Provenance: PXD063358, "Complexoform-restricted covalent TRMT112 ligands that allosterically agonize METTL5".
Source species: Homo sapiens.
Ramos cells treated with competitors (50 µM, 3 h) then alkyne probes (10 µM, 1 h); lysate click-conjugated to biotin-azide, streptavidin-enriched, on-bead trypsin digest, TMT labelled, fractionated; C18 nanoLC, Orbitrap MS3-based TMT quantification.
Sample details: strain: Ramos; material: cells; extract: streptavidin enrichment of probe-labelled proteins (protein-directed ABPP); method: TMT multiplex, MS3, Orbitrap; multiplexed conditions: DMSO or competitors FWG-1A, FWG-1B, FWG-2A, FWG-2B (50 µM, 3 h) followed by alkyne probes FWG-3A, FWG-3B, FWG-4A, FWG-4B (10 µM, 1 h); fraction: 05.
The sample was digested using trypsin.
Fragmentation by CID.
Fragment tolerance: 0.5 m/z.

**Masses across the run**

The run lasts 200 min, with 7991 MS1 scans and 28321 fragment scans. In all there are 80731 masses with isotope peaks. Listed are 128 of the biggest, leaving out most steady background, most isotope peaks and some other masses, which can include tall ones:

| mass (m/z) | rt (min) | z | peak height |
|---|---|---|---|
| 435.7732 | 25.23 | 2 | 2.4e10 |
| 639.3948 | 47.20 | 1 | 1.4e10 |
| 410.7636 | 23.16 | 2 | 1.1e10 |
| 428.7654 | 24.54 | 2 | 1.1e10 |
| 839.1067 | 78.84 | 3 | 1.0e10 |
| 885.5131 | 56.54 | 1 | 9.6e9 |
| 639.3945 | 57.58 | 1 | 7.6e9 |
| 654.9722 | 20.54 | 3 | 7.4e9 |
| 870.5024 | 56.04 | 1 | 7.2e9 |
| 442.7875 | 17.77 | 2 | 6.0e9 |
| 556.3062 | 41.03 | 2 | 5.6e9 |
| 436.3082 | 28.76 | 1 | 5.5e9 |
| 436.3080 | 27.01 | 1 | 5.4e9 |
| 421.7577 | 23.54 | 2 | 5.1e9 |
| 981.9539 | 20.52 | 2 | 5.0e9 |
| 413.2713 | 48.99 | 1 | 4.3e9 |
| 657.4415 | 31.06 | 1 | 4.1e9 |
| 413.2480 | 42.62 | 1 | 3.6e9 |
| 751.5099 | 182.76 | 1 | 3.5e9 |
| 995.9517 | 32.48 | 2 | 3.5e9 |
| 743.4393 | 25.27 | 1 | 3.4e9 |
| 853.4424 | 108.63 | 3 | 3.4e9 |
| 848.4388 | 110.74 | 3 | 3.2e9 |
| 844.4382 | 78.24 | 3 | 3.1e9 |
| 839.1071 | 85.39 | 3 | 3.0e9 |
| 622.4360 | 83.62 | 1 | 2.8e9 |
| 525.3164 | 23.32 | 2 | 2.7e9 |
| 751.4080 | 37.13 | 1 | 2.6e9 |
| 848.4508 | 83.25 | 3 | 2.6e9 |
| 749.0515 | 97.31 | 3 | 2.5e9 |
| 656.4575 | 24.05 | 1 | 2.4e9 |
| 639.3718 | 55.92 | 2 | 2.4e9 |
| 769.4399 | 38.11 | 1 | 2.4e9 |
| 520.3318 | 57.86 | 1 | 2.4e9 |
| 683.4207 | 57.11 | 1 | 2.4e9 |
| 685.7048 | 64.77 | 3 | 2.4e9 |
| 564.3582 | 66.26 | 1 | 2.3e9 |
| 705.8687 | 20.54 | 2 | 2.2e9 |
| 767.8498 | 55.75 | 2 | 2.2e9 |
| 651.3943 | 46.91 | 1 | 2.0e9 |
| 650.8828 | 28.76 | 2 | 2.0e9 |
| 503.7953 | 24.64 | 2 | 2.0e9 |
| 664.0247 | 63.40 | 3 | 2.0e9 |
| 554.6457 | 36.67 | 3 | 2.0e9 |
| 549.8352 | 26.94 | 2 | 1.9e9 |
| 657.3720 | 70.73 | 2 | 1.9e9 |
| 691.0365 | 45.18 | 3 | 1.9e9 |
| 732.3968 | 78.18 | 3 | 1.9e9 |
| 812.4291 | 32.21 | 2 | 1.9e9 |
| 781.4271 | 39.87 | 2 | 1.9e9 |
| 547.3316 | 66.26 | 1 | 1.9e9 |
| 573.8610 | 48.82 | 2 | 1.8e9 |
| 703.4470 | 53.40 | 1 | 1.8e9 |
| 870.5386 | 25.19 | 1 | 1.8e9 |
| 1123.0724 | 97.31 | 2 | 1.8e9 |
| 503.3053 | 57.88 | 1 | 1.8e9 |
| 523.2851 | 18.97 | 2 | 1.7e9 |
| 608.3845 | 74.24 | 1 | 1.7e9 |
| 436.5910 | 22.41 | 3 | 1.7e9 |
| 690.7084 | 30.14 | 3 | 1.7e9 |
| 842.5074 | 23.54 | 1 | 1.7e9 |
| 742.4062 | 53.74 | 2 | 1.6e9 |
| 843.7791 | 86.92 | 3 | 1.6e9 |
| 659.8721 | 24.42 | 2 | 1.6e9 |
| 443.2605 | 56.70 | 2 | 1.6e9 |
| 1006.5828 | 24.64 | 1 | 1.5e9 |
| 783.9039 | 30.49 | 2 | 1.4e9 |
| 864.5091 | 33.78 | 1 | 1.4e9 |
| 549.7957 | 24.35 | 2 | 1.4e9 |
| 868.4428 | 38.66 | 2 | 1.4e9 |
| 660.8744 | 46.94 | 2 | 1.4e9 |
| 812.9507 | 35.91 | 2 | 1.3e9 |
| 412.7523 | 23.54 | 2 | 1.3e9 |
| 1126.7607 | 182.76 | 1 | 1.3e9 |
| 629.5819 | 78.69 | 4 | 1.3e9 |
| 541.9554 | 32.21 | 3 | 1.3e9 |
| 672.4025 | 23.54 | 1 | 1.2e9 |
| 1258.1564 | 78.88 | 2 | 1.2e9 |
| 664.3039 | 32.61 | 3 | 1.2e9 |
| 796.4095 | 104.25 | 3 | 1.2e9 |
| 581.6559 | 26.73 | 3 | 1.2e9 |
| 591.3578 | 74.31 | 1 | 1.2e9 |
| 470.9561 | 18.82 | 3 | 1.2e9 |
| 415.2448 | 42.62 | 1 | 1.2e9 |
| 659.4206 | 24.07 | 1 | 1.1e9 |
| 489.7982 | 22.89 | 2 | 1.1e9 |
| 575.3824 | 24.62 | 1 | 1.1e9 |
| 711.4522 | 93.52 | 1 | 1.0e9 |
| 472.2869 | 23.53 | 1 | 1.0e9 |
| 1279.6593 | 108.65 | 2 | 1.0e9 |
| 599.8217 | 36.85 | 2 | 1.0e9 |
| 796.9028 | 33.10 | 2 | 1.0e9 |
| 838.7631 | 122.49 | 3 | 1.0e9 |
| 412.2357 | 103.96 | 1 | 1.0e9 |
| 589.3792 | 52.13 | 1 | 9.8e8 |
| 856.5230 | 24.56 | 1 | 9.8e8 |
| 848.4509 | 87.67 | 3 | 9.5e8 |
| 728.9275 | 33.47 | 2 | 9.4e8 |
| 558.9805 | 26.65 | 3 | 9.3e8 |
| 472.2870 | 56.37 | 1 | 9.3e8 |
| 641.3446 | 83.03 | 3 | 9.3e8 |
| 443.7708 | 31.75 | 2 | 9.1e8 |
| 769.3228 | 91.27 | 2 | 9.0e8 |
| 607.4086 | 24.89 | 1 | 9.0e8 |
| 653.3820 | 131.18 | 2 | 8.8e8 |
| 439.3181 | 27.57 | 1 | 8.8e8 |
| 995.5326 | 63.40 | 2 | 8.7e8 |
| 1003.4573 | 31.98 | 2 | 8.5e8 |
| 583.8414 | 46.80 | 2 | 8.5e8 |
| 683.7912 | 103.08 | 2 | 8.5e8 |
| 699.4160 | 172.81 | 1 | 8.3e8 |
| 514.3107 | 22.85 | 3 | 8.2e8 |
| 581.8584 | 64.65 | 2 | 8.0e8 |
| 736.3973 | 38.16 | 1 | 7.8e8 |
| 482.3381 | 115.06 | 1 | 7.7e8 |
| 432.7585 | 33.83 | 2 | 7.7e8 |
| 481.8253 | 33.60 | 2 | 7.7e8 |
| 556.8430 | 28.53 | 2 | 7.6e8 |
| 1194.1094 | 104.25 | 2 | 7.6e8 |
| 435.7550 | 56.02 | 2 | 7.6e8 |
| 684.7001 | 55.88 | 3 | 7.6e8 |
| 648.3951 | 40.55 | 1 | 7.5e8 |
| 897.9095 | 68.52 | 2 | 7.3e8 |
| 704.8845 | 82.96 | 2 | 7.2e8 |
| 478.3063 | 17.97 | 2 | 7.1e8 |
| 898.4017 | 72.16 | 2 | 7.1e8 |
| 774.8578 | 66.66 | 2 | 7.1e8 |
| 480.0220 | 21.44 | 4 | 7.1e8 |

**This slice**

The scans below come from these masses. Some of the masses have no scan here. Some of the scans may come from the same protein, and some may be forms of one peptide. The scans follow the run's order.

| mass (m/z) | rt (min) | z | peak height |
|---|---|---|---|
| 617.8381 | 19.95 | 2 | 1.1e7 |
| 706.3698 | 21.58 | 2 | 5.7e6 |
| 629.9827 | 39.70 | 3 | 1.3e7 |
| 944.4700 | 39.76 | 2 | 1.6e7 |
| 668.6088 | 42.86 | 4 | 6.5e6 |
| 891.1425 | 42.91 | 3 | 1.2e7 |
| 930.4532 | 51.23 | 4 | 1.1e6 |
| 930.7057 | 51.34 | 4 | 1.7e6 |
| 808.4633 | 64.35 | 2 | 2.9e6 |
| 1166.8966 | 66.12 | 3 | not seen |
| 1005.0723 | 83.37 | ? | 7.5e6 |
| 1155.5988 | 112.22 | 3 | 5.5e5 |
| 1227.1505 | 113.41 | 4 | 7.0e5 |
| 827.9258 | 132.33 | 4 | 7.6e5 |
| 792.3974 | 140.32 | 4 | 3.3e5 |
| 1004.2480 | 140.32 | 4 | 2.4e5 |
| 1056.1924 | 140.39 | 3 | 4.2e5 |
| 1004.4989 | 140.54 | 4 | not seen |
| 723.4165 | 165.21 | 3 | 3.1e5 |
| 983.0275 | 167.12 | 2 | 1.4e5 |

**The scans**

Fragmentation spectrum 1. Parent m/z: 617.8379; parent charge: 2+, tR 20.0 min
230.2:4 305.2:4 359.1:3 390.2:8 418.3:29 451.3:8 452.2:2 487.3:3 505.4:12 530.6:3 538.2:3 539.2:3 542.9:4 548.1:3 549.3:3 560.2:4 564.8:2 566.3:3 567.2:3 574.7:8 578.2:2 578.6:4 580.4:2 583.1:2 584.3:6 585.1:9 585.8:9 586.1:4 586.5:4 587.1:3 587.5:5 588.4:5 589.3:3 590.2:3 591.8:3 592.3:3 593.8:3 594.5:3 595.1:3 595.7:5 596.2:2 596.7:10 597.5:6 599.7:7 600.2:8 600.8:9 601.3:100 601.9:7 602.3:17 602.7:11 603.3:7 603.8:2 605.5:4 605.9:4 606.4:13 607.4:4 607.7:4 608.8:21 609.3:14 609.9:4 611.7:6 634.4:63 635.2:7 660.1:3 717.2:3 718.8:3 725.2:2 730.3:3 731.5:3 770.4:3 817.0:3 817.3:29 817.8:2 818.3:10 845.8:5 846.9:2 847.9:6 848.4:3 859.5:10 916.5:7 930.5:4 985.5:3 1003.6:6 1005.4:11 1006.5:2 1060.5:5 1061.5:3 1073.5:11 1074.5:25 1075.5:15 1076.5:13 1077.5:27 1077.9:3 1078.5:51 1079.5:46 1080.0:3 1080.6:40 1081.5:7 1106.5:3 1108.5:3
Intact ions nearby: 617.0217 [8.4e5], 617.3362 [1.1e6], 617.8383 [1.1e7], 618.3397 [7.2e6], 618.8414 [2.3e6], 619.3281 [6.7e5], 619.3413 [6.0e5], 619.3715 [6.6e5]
Fragment assignments:
ion	m/z
y6	601.3
y7 +E	730.3
y8 +S	817.3
b1 +[TMTpro]-L	418.3
b2 +S	505.4
b3 +E	634.4
b4 +P	731.5
b5 +Q	859.5
b6 +G	916.5
b7 +S	1003.6
b8 +G	1060.5
y4-NH3	359.1
b7-H2O	985.5
a1	390.2
a3	606.4
prec-H2O++	608.8
b3 13C	635.2
b8 13C	1061.5
Candidate: [TMTpro]-LSEPQGSGR, probability 99%

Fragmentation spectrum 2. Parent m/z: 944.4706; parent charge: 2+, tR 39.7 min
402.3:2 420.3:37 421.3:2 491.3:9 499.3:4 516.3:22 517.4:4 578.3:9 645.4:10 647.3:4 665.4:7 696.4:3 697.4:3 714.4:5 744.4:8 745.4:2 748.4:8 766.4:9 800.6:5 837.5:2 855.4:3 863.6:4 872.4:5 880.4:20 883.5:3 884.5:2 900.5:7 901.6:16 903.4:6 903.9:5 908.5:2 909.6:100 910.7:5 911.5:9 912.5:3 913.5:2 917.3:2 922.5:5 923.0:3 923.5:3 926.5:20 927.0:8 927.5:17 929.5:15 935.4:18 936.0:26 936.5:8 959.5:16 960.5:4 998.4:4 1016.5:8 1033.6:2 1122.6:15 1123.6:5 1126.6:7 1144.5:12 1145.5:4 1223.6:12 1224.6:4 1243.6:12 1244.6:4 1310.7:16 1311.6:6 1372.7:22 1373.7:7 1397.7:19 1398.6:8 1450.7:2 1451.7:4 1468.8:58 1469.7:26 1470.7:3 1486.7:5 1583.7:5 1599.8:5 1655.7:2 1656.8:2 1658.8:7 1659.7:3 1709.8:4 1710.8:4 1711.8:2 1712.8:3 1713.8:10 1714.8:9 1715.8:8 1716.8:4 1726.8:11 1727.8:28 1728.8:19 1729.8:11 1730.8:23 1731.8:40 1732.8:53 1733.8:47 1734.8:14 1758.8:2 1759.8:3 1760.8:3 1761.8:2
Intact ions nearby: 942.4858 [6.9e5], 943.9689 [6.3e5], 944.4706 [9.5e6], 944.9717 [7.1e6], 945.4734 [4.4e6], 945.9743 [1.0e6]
Fragment assignments:
ion	m/z
y3 +LNR	402.3
y4 +N	516.3
y5 +E	645.4
y6 +V	744.4
y7 +Q	872.4
y8 +S	959.5
y9 +Y	1122.6
y10 +T	1223.6
y11 +S	1310.7
y12 +S	1397.7
y13 +A	1468.8
b1 +[TMTpro]-D	420.3
b2 +A	491.3
b3 +S	578.3
b4 +S	665.4
b5 +T	766.4
b6 +Y	929.5
b7 +S	1016.5
b8 +Q	1144.5
b9 +V	1243.6
b10 +E	1372.7
b11 +N	1486.7
b12 +L	1599.8
b13 +N	1713.8
y4-NH3	499.3
y7-NH3	855.4
y13-H2O	1450.7
y13-NH3	1451.7
b4-H2O	647.3
b5-H2O	748.4
b6-H2O	911.5
b7-H2O	998.4
b8-H2O	1126.6
prec-H2O++	935.4
b1 13C	421.3
y4 13C	517.4
y6 13C	745.4
y8 13C	960.5
y9 13C	1123.6
b8 13C	1145.5
y10 13C	1224.6
b9 13C	1244.6
y11 13C	1311.6
b10 13C	1373.7
y12 13C	1398.6
b13 13C	1714.8
Candidate: [TMTpro]-DASSTYSQVENLNR, probability 99%

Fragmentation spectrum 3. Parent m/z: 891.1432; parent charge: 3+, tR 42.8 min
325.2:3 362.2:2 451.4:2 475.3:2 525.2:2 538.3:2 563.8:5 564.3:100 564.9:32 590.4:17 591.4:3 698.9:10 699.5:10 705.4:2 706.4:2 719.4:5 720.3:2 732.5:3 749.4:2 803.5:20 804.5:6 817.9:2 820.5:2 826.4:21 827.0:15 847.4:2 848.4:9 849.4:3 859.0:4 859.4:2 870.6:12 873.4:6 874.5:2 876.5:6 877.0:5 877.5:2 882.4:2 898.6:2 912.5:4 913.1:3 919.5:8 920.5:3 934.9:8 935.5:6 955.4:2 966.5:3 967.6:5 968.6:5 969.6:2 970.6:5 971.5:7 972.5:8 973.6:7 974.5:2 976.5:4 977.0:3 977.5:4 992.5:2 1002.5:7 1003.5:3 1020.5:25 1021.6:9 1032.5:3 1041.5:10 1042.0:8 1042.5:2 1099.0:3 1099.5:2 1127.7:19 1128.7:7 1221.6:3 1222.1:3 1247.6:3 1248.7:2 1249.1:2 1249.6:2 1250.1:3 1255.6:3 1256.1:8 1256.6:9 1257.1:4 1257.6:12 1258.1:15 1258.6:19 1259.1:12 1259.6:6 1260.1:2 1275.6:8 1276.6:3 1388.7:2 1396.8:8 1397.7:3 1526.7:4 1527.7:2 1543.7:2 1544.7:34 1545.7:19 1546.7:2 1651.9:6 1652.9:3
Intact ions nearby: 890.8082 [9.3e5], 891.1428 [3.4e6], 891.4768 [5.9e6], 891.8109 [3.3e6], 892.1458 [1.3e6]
Fragment assignments:
ion	m/z
y1 +K[TMTpro]	451.4
y2 +S	538.3
y4 +PA	706.4
y5 +P	803.5
y8 +PAR	1127.7
y8++	564.3
y11 +PGD	1396.8
y11++	698.9
y14 +PGT	1651.9
y14++	826.4
y15++ +T	877.0
y16++ +A	912.5
y17++ +E	977.0
y18++ +E	1041.5
y19++ +D	1099.0
b1 +[TMTpro]-G	362.2
b2 +L	475.3
b3 +D	590.4
b4 +E	719.4
b5 +E	848.4
b6 +A	919.5
b7 +T	1020.5
b10 +PGT	1275.6
b13 +PGD	1544.7
b16++ +PAR	934.9
b7-H2O	1002.5
b10-H2O	1257.6
b4 13C	720.3
y5 13C	804.5
b5 13C	849.4
b6 13C	920.5
b7-H2O 13C	1003.5
b7 13C	1021.6
y8 13C	1128.7
b10 13C	1276.6
y11 13C	1397.7
b13 13C	1545.7
y14 13C	1652.9
Candidate: [TMTpro]-GLDEEATPGTPGDPARPPASK[TMTpro], probability 99%

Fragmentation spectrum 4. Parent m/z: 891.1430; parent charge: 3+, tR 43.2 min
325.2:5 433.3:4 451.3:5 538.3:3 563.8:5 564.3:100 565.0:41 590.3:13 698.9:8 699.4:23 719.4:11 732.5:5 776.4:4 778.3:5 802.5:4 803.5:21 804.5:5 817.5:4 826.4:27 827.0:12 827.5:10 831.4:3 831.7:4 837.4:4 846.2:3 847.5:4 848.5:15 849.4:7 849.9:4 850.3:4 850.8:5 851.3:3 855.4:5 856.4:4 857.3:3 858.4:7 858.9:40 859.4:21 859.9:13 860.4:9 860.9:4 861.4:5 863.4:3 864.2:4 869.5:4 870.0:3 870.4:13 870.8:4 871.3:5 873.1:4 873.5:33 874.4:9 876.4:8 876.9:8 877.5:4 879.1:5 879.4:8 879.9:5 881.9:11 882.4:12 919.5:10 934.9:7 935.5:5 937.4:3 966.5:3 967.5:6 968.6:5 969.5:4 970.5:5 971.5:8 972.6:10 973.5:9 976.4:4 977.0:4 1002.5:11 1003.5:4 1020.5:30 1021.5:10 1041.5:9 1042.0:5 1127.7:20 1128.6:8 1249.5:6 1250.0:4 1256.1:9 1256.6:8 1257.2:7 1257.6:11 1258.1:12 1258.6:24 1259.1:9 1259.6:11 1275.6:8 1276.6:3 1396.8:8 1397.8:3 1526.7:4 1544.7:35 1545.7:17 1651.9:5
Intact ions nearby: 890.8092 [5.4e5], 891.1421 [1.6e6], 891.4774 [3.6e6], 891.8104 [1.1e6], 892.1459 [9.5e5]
The same precursor as scan 3 and at about the same time. Recurring here: scan 3's y8++, y11, y11++, y14, y14++, y15++, y17++ and y18++.
Fragment assignments:
ion	m/z
y1 +K[TMTpro]	451.3
y2 +S	538.3
y5 +PPA	803.5
y8 +PAR	1127.7
y8++	564.3
y11 +PGD	1396.8
y11++	698.9
y14 +PGT	1651.9
y14++	826.4
y15++ +T	876.9
y17++ +EA	977.0
y18++ +E	1041.5
b3 +[TMTpro]-GLD	590.3
b4 +E	719.4
b5 +E	848.5
b6 +A	919.5
b7 +T	1020.5
b10 +PGT	1275.6
b13 +PGD	1544.7
b16++ +PAR	934.9
y1-H2O	433.3
b7-H2O	1002.5
b10-H2O	1257.6
y5 13C	804.5
b5 13C	849.4
b7-H2O 13C	1003.5
b7 13C	1021.5
y8 13C	1128.6
b10 13C	1276.6
y11 13C	1397.8
b13 13C	1545.7
Candidate: [TMTpro]-GLDEEATPGTPGDPARPPASK[TMTpro], probability 99%

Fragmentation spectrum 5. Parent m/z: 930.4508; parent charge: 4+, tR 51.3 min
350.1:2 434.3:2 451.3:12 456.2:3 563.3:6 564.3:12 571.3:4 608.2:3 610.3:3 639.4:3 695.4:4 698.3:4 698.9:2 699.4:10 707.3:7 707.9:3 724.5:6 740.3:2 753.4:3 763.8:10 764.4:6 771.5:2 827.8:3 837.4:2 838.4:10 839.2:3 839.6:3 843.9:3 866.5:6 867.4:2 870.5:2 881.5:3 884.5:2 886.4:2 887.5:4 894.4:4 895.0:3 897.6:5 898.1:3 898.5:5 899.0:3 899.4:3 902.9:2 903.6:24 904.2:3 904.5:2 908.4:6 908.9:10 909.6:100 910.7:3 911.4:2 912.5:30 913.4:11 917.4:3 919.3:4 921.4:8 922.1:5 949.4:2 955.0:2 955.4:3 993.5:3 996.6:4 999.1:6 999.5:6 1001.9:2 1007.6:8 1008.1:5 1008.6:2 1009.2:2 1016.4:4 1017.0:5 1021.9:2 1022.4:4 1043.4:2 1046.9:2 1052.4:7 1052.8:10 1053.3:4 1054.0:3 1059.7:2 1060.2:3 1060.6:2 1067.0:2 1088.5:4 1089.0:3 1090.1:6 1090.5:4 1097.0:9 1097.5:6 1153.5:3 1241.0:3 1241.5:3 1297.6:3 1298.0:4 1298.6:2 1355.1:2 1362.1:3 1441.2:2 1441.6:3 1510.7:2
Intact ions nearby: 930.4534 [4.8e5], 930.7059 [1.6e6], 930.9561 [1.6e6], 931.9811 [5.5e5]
Fragment assignments:
ion	m/z
y1 +K[TMTpro]	451.3
y2 +L	564.3
y3 +C[Carbamidomethyl]	724.5
y4 +N	838.4
y5 +A	909.6
y6 +S	996.6
y16++	1097.0
y21++	1355.1
b1 +[TMTpro]-E	434.3
b2 +H	571.3
b3 +Q	699.4
b21++	1362.1
b23++ +SA	1441.2
b25+++ +NC[Carbamidomethyl]	1052.8
b21+++ or y13-NH3++	908.9
y5 13C	910.7
Candidate: [TMTpro]-EHQPDVDSSNIC[Carbamidomethyl]TVQTHVENQSANC[Carbamidomethyl]LK[TMTpro], probability 99%

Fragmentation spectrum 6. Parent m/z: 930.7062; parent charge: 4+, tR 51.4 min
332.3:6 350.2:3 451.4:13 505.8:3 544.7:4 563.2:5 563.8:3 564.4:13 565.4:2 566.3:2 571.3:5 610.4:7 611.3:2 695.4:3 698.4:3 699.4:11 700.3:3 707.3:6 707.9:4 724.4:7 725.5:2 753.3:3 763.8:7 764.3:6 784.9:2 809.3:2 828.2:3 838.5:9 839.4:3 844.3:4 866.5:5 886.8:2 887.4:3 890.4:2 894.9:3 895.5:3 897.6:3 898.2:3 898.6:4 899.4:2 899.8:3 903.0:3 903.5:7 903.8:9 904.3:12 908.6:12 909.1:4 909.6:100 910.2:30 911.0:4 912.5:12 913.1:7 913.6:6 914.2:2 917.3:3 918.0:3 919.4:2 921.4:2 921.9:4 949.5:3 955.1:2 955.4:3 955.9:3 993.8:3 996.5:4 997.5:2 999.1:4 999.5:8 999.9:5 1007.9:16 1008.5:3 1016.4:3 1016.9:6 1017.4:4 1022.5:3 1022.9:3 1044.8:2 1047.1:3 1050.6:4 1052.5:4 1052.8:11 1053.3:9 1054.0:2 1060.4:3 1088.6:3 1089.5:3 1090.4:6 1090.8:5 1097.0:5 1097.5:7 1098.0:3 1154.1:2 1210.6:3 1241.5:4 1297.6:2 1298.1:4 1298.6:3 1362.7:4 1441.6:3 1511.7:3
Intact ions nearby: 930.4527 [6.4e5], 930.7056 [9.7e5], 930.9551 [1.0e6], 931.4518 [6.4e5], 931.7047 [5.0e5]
Fragment assignments:
ion	m/z
y1 +K[TMTpro]	451.4
y2 +L	564.4
y3 +C[Carbamidomethyl]	724.4
y4 +N	838.5
y5 +A	909.6
y6 +S	996.5
y21+++	904.3
b2 +[TMTpro]-EH	571.3
b3 +Q	699.4
b25+++	1052.8
b21+++ or y13-NH3++	908.6
b15++ or y24+++	1007.9
y2 13C	565.4
b3 13C	700.3
y3 13C	725.5
y4 13C	839.4
y6 13C	997.5
Candidate: [TMTpro]-EHQPDVDSSNIC[Carbamidomethyl]TVQTHVENQSANC[Carbamidomethyl]LK[TMTpro] at M+1, probability 45% or [TMTpro]-EHQ[Deamidated]PDVDSSNIC[Carbamidomethyl]TVQTHVENQSANC[Carbamidomethyl]LK[TMTpro], probability 30% or [TMTpro]-EHQPDVDSSN[Deamidated]IC[Carbamidomethyl]TVQTHVENQSANC[Carbamidomethyl]LK[TMTpro], probability 20%
The 1 Da shift has two readings: isotope or deamidation.

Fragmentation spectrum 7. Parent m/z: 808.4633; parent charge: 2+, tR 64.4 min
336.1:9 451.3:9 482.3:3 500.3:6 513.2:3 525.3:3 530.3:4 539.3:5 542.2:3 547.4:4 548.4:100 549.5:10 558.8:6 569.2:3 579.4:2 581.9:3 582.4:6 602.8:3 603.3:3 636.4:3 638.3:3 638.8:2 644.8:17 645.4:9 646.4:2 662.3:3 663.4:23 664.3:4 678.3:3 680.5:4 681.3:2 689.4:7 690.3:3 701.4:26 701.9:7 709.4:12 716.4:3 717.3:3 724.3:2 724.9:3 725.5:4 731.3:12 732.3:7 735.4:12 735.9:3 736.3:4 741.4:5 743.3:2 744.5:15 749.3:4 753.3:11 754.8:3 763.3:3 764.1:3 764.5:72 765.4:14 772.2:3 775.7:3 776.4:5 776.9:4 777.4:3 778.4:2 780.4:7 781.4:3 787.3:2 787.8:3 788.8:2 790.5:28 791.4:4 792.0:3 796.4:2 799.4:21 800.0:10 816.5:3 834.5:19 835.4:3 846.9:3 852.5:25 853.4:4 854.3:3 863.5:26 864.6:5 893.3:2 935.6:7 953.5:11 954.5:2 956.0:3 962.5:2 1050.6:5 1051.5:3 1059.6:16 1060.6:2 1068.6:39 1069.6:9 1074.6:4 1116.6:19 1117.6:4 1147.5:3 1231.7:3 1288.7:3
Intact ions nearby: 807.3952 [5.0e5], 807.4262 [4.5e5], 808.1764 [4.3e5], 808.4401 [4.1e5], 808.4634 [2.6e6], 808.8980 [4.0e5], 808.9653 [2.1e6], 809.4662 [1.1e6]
Fragment assignments:
ion	m/z
y1 +K[TMTpro]	451.3
y2 +P	548.4
y3 +D	663.4
y4 +T	764.5
y5 +V	863.5
y6 +V	962.5
y7 +P	1059.6
y8 +G	1116.6
y9 +D	1231.7
y10 +G	1288.7
y10++	644.8
y11++ +L	701.4
b5	500.3
b8 +GPV	753.3
b9 +V	852.5
b10 +T	953.5
b11 +D	1068.6
b5-H2O	482.3
b6-H2O	539.3
b7-H2O	636.4
b8-H2O	735.4
b9-H2O	834.5
b10-H2O	935.6
b11-H2O	1050.6
prec-H2O++	799.4
y2 13C	549.5
y3 13C	664.3
y4 13C	765.4
b9-H2O 13C	835.4
b9 13C	853.4
y5 13C	864.6
b10 13C	954.5
b11-H2O 13C	1051.5
y7 13C	1060.6
b11 13C	1069.6
y8 13C	1117.6
Candidate: TLLGDGPVVTDPK[TMTpro], probability 99%

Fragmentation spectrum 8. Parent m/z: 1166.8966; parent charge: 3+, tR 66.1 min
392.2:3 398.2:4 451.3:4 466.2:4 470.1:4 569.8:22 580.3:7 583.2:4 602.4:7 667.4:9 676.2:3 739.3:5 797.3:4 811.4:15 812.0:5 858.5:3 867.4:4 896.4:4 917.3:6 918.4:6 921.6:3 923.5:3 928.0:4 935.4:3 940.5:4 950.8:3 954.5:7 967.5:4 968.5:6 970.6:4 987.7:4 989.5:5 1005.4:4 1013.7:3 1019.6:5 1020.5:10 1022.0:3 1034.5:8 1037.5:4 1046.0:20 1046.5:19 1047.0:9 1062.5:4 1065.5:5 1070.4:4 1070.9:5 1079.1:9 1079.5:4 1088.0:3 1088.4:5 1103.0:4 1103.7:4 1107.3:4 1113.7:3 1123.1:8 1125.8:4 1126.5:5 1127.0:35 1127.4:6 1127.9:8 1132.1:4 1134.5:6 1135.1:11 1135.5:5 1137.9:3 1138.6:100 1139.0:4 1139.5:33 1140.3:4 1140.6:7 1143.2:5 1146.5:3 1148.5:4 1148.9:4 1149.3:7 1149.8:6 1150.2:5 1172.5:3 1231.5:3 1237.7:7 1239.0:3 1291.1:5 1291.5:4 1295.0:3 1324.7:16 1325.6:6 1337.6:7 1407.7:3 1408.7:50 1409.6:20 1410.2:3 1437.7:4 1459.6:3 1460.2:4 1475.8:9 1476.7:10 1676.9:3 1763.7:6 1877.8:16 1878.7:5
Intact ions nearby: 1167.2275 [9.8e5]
Fragment assignments:
ion	m/z
y1 +K[TMTpro]	451.3
y2 +E	580.3
y3 +S	667.4
y5 +AE	867.4
y6 +S	954.5
y8 +PS	1138.6
y8++	569.8
y9 +V	1237.7
y10 +S	1324.7
y11 +L	1437.7
y13++ +PS	811.4
y18++	1046.0
y23++	1291.1
b1 +[TMTpro]-S	392.2
b3 +PI	602.4
b6 +SDN	918.4
b7 +S	1005.4
b8 +G	1062.5
b10 +C[Carbamidomethyl]D	1337.6
b11 +A	1408.7
b14 +PGN	1676.9
b15 +S	1763.7
b16 +N	1877.8
b19++ +PSL	1088.0
b27++	1460.2
b19-H2O++	1079.1
a8	1034.5
y10 13C	1325.6
b11 13C	1409.6
b16 13C	1878.7
Candidate: [TMTpro]-SPISDNSGC[Carbamidomethyl]DAPGNSNPSLSVPSSAESEK[TMTpro], probability 99%

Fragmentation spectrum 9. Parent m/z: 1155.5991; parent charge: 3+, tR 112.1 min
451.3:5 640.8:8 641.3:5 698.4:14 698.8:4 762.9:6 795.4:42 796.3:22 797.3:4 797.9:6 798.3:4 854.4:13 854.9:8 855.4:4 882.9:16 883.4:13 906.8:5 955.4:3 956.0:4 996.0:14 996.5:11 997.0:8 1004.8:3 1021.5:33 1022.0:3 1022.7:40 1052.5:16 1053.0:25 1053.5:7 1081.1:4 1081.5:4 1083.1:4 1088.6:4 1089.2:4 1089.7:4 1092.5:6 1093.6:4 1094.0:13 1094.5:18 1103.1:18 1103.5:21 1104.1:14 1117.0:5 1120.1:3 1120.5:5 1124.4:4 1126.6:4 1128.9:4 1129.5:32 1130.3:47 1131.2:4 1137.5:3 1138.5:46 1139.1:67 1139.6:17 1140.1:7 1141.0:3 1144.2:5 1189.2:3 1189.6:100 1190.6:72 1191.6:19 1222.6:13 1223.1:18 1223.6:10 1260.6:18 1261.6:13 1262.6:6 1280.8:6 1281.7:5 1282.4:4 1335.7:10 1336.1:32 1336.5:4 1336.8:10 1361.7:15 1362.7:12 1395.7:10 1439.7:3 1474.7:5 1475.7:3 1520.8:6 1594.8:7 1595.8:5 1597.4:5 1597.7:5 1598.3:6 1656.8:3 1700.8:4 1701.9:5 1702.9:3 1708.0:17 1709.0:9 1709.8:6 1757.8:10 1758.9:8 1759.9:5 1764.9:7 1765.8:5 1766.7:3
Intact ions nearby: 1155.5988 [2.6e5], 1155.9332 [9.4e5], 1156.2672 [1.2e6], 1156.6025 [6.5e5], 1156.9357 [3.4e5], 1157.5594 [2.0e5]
Fragment assignments:
ion	m/z
y6	698.4
y7 +P	795.4
y9 +PE	1021.5
y10 +A	1092.5
y11 +P	1189.6
y12 +A	1260.6
y13 +T	1361.7
y14 +L	1474.7
y16 +PE	1700.8
y17 +G	1757.8
b8	1280.8
b8++	640.8
b9 +D	1395.7
b11 +QA	1594.8
b12 +L	1708.0
b12++	854.4
b13 +G	1764.9
b13++	882.9
b15++ +PE	996.0
b16++ +L	1053.0
b17++ +T	1103.5
b18++ +A	1139.1
b20++ +PA	1223.1
b22++ +PE	1336.1
b27++	1597.4
b17-H2O++	1094.0
b18-H2O++	1129.5
y7 13C	796.3
y10 13C	1093.6
y11 13C	1190.6
y12 13C	1261.6
b8 13C	1281.7
y13 13C	1362.7
y14 13C	1475.7
b11 13C	1595.8
b12 13C	1709.0
y17 13C	1758.9
b13 13C	1765.8
Candidate: [TMTpro]-RETLFTLDDQALGPELTAPAPEPPAEEPR, probability 99%

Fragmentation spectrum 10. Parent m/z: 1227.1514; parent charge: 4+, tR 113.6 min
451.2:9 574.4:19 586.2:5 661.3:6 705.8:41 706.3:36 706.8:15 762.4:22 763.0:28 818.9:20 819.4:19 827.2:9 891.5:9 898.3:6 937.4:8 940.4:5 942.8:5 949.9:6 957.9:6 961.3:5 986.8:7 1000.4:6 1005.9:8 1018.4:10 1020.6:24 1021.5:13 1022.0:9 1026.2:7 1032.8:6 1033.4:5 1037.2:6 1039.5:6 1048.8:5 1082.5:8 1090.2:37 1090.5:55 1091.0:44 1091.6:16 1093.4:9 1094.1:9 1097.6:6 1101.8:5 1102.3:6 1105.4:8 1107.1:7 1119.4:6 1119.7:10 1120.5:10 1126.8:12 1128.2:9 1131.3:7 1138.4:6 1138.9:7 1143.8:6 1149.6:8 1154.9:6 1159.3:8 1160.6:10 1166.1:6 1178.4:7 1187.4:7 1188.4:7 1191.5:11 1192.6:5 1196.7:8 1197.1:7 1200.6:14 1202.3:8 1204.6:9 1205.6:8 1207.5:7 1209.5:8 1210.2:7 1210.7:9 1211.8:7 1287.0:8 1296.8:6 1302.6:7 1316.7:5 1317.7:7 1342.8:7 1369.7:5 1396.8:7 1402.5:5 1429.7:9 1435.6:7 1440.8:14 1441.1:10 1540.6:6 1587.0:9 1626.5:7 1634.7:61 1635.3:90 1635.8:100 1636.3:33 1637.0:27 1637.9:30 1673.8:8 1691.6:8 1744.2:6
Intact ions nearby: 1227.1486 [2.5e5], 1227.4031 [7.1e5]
Fragment assignments:
ion	m/z
y6	586.2
y12	1429.7
y14 +DE	1673.8
y26++	1635.3
y26+++	1090.5
y27++ +I	1691.6
y27+++	1128.2
b3 +[TMTpro]-VAV	574.4
b4 +S	661.3
b5 +T	762.4
b6 +E	891.5
b7 +E	1020.6
b8 +V	1119.7
b19++	1202.3
b32+++	1440.8
b7 13C	1021.5
Candidate: [TMTpro]-VAVSTEEVQYLIPPESQVEK[TMTpro]PVAEDEPAAGDK[TMTpro]PAAAEQ at M+1, probability 90%

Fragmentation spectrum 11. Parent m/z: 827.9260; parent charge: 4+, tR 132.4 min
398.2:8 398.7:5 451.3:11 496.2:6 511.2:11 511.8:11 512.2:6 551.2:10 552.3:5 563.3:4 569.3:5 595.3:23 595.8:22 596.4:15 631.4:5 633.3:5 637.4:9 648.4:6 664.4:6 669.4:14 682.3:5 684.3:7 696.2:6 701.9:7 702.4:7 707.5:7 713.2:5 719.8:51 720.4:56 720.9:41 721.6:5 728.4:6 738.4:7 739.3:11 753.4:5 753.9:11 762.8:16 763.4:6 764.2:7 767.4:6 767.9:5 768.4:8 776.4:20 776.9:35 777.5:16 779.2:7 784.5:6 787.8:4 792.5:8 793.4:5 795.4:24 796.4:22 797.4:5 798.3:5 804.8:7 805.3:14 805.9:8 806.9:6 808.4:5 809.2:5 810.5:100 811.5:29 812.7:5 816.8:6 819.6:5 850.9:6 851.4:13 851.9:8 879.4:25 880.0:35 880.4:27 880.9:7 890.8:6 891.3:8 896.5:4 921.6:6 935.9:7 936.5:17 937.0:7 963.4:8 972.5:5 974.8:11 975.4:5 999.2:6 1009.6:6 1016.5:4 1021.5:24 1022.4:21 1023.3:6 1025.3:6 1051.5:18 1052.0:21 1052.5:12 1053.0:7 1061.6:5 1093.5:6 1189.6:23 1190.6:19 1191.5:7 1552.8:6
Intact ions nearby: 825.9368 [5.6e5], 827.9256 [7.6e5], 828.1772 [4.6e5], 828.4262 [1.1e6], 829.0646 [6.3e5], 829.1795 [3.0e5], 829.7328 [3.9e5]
Compared with scan 9, the neutral mass is about 156.10 Da lighter. Shared peaks include that scan's y9 and y11. Shifted by that mass, divided by the ion's charge: that scan's b12++ to 776.4 (b11++ here), b16++ to 974.8 (b15++ here).
Fragment assignments:
ion	m/z
y9	1021.5
y9++	511.2
y11 +PA	1189.6
y11++	595.3
y16++	850.9
y17++ +G	879.4
y18++ +L	936.5
b3 +[TMTpro]-ETL	648.4
b5 +FT	896.5
b6 +L	1009.6
b10++	720.4
b11++ +L	776.4
b15++	974.8
b17-H2O++	1051.5
y7 or b4	795.4
y11 13C	1190.6
Candidate: [TMTpro]-ETLFTLDDQALGPELTAPAPEPPAEEPR, probability 90%

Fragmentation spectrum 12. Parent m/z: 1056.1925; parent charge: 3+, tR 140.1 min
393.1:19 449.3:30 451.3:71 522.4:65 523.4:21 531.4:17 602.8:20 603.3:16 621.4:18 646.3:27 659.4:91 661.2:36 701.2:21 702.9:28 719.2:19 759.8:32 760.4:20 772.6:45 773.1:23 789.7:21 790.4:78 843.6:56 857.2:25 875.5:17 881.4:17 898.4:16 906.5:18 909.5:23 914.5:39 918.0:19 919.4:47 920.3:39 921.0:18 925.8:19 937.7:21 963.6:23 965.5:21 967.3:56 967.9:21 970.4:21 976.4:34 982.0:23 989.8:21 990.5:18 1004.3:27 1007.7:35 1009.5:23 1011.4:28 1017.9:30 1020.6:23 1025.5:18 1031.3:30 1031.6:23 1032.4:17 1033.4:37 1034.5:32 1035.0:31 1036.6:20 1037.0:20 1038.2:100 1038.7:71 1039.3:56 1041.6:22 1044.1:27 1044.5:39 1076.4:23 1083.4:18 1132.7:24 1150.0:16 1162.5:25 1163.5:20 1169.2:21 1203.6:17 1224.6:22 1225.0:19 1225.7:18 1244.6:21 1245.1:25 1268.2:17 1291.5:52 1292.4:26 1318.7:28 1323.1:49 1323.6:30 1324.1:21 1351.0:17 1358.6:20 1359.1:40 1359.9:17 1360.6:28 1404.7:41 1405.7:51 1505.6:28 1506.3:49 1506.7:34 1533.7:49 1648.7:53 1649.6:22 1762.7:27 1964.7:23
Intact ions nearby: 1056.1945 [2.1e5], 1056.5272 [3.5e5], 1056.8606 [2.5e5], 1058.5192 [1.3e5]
Fragment assignments:
ion	m/z
y1 +K[TMTpro]	451.3
y2 +A	522.4
y3 +H	659.4
y4 +L	772.6
y5 +A	843.6
y6 +A	914.5
y7++ +F	531.4
y8 +A	1132.7
y9 +A	1203.6
y10 +D	1318.7
y11 +S	1405.7
y12++ +L	759.8
b2 +[TMTpro]-GS	449.3
b5 +PDE	790.4
b6 +E	919.4
b7 +N	1033.4
b8 +E	1162.5
b9 +E	1291.5
b10 +I	1404.7
b11 +E	1533.7
b12 +D	1648.7
b13++ +L	881.4
b16++ +SDA	1017.9
b22++	1323.1
b23++ +A	1359.1
y20-H2O++	1244.6
y2 13C	523.4
b8 13C	1163.5
b9 13C	1292.4
b12 13C	1649.6
Candidate: [TMTpro]-GSPDEENEEIEDLSDAAFAALHAK[TMTpro], probability 99%

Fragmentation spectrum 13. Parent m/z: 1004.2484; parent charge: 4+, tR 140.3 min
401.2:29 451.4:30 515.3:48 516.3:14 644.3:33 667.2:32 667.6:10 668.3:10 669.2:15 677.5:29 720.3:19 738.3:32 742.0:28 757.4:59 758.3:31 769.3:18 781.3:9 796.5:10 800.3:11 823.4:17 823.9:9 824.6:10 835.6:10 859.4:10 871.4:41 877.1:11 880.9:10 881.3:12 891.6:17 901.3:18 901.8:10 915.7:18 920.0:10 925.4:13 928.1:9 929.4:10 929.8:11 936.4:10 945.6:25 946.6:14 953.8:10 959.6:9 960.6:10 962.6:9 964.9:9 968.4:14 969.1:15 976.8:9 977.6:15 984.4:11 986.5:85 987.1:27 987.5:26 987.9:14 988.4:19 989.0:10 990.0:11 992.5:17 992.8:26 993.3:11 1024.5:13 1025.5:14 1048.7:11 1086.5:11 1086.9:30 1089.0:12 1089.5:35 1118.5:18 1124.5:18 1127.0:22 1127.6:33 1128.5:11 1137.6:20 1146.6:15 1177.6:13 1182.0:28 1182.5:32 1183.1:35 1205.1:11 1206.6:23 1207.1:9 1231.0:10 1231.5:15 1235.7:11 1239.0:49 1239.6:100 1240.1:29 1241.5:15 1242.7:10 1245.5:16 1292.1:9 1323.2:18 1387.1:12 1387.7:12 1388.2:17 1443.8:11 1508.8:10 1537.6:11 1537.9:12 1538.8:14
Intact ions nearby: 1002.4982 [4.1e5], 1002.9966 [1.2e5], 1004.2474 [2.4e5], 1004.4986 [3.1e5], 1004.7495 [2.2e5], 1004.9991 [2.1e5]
Fragment assignments:
ion	m/z
y3 +PER	401.2
y4 +N	515.3
y5 +E	644.3
y6 +L	757.4
y10	1241.5
y14	1537.9
y21++	1127.6
b7++	677.5
b8++ +E	742.0
b9++ +Y	823.4
b10++ +D	880.9
b11++ +E	945.6
b13++ +SA	1024.5
b14++ +E	1089.5
b15++ +D	1146.6
b16++ +A	1182.5
b17++ +N	1239.6
b19++ +PA	1323.2
b21++ +GA	1387.1
b22++ +L	1443.8
y4 13C	516.3
y6 13C	758.3
y10 13C	1242.7
y14 13C	1538.8
Candidate: [TMTpro]-K[TMTpro]M[Oxidation]AVDALEYDESAEDANPAGALEEILENPER, probability 99%

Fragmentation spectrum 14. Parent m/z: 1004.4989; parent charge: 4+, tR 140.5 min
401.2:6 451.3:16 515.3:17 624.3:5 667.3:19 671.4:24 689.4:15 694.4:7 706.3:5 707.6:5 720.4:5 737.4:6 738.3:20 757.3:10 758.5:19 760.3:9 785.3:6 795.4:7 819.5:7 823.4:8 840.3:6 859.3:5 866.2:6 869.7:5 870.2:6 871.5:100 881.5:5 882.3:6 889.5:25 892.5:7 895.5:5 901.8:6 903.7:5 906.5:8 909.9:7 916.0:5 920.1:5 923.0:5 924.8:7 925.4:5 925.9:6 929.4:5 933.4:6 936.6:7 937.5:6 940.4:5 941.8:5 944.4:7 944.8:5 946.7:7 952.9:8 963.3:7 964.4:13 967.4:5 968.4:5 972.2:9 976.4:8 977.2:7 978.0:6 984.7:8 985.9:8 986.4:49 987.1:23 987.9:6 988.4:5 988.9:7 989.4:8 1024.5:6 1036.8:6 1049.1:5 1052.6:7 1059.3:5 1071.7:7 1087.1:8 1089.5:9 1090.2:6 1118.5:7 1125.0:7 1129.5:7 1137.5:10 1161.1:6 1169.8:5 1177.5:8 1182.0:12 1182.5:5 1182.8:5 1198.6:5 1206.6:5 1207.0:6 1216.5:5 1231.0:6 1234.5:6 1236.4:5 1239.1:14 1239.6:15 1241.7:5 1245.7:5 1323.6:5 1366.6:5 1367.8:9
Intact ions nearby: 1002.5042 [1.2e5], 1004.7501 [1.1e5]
Fragment assignments:
ion	m/z
y3 +PER	401.2
y4 +N	515.3
y6 +LE	757.3
y10	1241.7
b12++	989.4
b14++ +AE	1089.5
b16++ +DA	1182.0
b17++ +N	1239.6
b15-H2O++	1137.5
Candidate: [TMTpro]-K[TMTpro]M[Oxidation]AVDALEYDESAEDANPAGALEEILENPER at M+1, probability 95%

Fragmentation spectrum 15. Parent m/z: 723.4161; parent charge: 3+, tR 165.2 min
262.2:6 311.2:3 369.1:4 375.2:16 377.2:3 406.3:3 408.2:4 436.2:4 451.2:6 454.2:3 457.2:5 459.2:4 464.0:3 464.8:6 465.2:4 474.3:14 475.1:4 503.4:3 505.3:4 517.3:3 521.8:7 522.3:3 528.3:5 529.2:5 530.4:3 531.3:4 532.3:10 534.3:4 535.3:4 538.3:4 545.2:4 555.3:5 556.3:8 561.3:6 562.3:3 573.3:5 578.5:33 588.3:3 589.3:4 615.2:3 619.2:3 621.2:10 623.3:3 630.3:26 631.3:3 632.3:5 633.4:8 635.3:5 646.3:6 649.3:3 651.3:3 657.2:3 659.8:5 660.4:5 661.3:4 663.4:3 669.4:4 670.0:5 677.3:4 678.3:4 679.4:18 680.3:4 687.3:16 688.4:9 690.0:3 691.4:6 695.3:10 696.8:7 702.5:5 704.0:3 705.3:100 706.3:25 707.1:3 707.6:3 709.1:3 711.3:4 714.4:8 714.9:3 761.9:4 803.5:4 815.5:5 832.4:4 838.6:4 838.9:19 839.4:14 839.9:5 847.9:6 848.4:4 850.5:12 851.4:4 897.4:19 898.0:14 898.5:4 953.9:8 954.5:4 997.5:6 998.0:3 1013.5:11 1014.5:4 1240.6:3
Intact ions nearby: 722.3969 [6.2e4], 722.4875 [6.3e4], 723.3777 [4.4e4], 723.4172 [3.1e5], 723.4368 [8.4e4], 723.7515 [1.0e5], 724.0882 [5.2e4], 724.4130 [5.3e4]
Fragment assignments:
ion	m/z
y2 +SR	262.2
y3 +L	375.2
y4 +V	474.3
y5 +A	545.2
y6 +T	646.3
y8 +GM[Oxidation]	850.5
y9 +Y	1013.5
y11 +NL	1240.6
y11++	621.2
b3 +[TMTpro]-VAN	589.3
b4 +I	702.5
b5 +L	815.5
b8++ +INL	578.5
b14++	897.4
b15++ +L	953.9
b10-H2O++	679.4
a3	561.3
y4 13C	475.1
y8 13C	851.4
y9 13C	1014.5
Candidate: [TMTpro]-VANILINLYGM[Oxidation]TAVLSR, probability 99%

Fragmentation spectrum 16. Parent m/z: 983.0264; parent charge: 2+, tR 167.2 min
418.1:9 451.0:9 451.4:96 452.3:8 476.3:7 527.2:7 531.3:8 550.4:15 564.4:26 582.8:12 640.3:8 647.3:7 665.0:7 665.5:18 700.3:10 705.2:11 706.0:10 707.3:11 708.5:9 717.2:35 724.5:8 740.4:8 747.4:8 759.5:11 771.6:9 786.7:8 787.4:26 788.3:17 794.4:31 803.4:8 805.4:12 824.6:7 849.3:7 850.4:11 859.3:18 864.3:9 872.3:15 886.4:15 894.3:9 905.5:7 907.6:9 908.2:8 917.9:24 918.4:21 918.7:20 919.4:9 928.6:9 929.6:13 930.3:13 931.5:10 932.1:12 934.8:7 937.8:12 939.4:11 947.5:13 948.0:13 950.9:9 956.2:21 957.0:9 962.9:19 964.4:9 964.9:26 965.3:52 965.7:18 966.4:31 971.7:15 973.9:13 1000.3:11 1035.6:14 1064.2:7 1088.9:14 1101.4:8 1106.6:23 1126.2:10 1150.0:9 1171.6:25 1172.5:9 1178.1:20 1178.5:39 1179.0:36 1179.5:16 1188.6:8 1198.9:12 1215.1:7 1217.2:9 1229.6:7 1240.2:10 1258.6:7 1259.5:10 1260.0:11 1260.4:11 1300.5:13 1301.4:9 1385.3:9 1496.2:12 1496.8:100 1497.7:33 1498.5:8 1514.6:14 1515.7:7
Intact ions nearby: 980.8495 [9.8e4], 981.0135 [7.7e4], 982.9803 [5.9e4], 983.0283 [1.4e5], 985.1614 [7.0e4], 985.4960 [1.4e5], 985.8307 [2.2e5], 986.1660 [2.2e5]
Fragment assignments:
ion	m/z
y1 +K[TMTpro]	451.4
y2 +L	564.4
y3 +T	665.5
y4 +E	794.4
y5 +L	907.6
y6 +Q	1035.6
y7 +A	1106.6
b3 +[Acetyl]-M[Oxidation]EV	418.1
b6 +VEA	717.2
b8 +AA	859.3
b9 +A	930.3
b11 +QL	1171.6
b12 +E	1300.5
b14 +TL	1514.6
b14-H2O	1496.8
prec-H2O++	973.9
y1 13C	452.3
b9 13C	931.5
b11 13C	1172.5
b12 13C	1301.4
b14-H2O 13C	1497.7
b14 13C	1515.7
Candidate: [Acetyl]-M[Oxidation]EVVEAAAAQLETLK[TMTpro], probability 99%

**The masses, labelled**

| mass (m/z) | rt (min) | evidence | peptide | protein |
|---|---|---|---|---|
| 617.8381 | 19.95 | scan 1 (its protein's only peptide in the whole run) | [TMTpro]-LSEPQGSGR | HJURP (rests on one peptide) |
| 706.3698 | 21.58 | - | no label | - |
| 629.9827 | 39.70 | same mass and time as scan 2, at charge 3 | [TMTpro]-DASSTYSQVENLNR | LRWD1 |
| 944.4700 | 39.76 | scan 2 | [TMTpro]-DASSTYSQVENLNR | LRWD1 |
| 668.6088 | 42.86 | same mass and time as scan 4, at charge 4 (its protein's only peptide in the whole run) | [TMTpro]-GLDEEATPGTPGDPARPPASK[TMTpro] | CTU1 (rests on one peptide) |
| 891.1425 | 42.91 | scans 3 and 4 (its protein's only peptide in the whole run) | [TMTpro]-GLDEEATPGTPGDPARPPASK[TMTpro] | CTU1 (rests on one peptide) |
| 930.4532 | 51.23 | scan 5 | [TMTpro]-EHQPDVDSSNIC[Carbamidomethyl]TVQTHVENQSANC[Carbamidomethyl]LK[TMTpro] | SCAF11 |
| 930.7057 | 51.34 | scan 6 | [TMTpro]-EHQPDVDSSNIC[Carbamidomethyl]TVQTHVENQSANC[Carbamidomethyl]LK[TMTpro] at M+1 (uncertain) | SCAF11 |
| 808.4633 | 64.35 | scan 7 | TLLGDGPVVTDPK[TMTpro] | ARHGDIB |
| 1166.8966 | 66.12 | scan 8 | [TMTpro]-SPISDNSGC[Carbamidomethyl]DAPGNSNPSLSVPSSAESEK[TMTpro] | SCAF11 |
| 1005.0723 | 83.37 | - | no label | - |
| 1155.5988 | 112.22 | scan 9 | [TMTpro]-RETLFTLDDQALGPELTAPAPEPPAEEPR | COG8 |
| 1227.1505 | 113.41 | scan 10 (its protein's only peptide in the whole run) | [TMTpro]-VAVSTEEVQYLIPPESQVEK[TMTpro]PVAEDEPAAGDK[TMTpro]PAAAEQ at M+1 | CCDC32 (rests on one peptide) |
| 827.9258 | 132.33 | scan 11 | [TMTpro]-ETLFTLDDQALGPELTAPAPEPPAEEPR | COG8 |
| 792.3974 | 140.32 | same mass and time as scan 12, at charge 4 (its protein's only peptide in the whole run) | [TMTpro]-GSPDEENEEIEDLSDAAFAALHAK[TMTpro] | KANSL1 (rests on one peptide) |
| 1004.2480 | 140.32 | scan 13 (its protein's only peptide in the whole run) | [TMTpro]-K[TMTpro]M[Oxidation]AVDALEYDESAEDANPAGALEEILENPER | SUPT6H (rests on one peptide) |
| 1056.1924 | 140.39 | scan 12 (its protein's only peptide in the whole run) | [TMTpro]-GSPDEENEEIEDLSDAAFAALHAK[TMTpro] | KANSL1 (rests on one peptide) |
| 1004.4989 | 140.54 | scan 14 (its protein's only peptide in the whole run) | [TMTpro]-K[TMTpro]M[Oxidation]AVDALEYDESAEDANPAGALEEILENPER at M+1 | SUPT6H (rests on one peptide) |
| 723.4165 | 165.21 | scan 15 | [TMTpro]-VANILINLYGM[Oxidation]TAVLSR | ACAD9 |
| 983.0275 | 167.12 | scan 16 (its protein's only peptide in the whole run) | [Acetyl]-M[Oxidation]EVVEAAAAQLETLK[TMTpro] | NAF1 (rests on one peptide) |

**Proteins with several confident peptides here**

- Scans 5, 6 and 8: 2 peptides of Protein SCAF11 (SCAF11, Q99590). These scans cover residues 338-366 and 422-448 of its 1463 residues.
- Scans 9 and 11: 2 peptides of Conserved oligomeric Golgi complex subunit 8 (COG8, Q96MW5). These scans cover residues 559-587 of its 612 residues.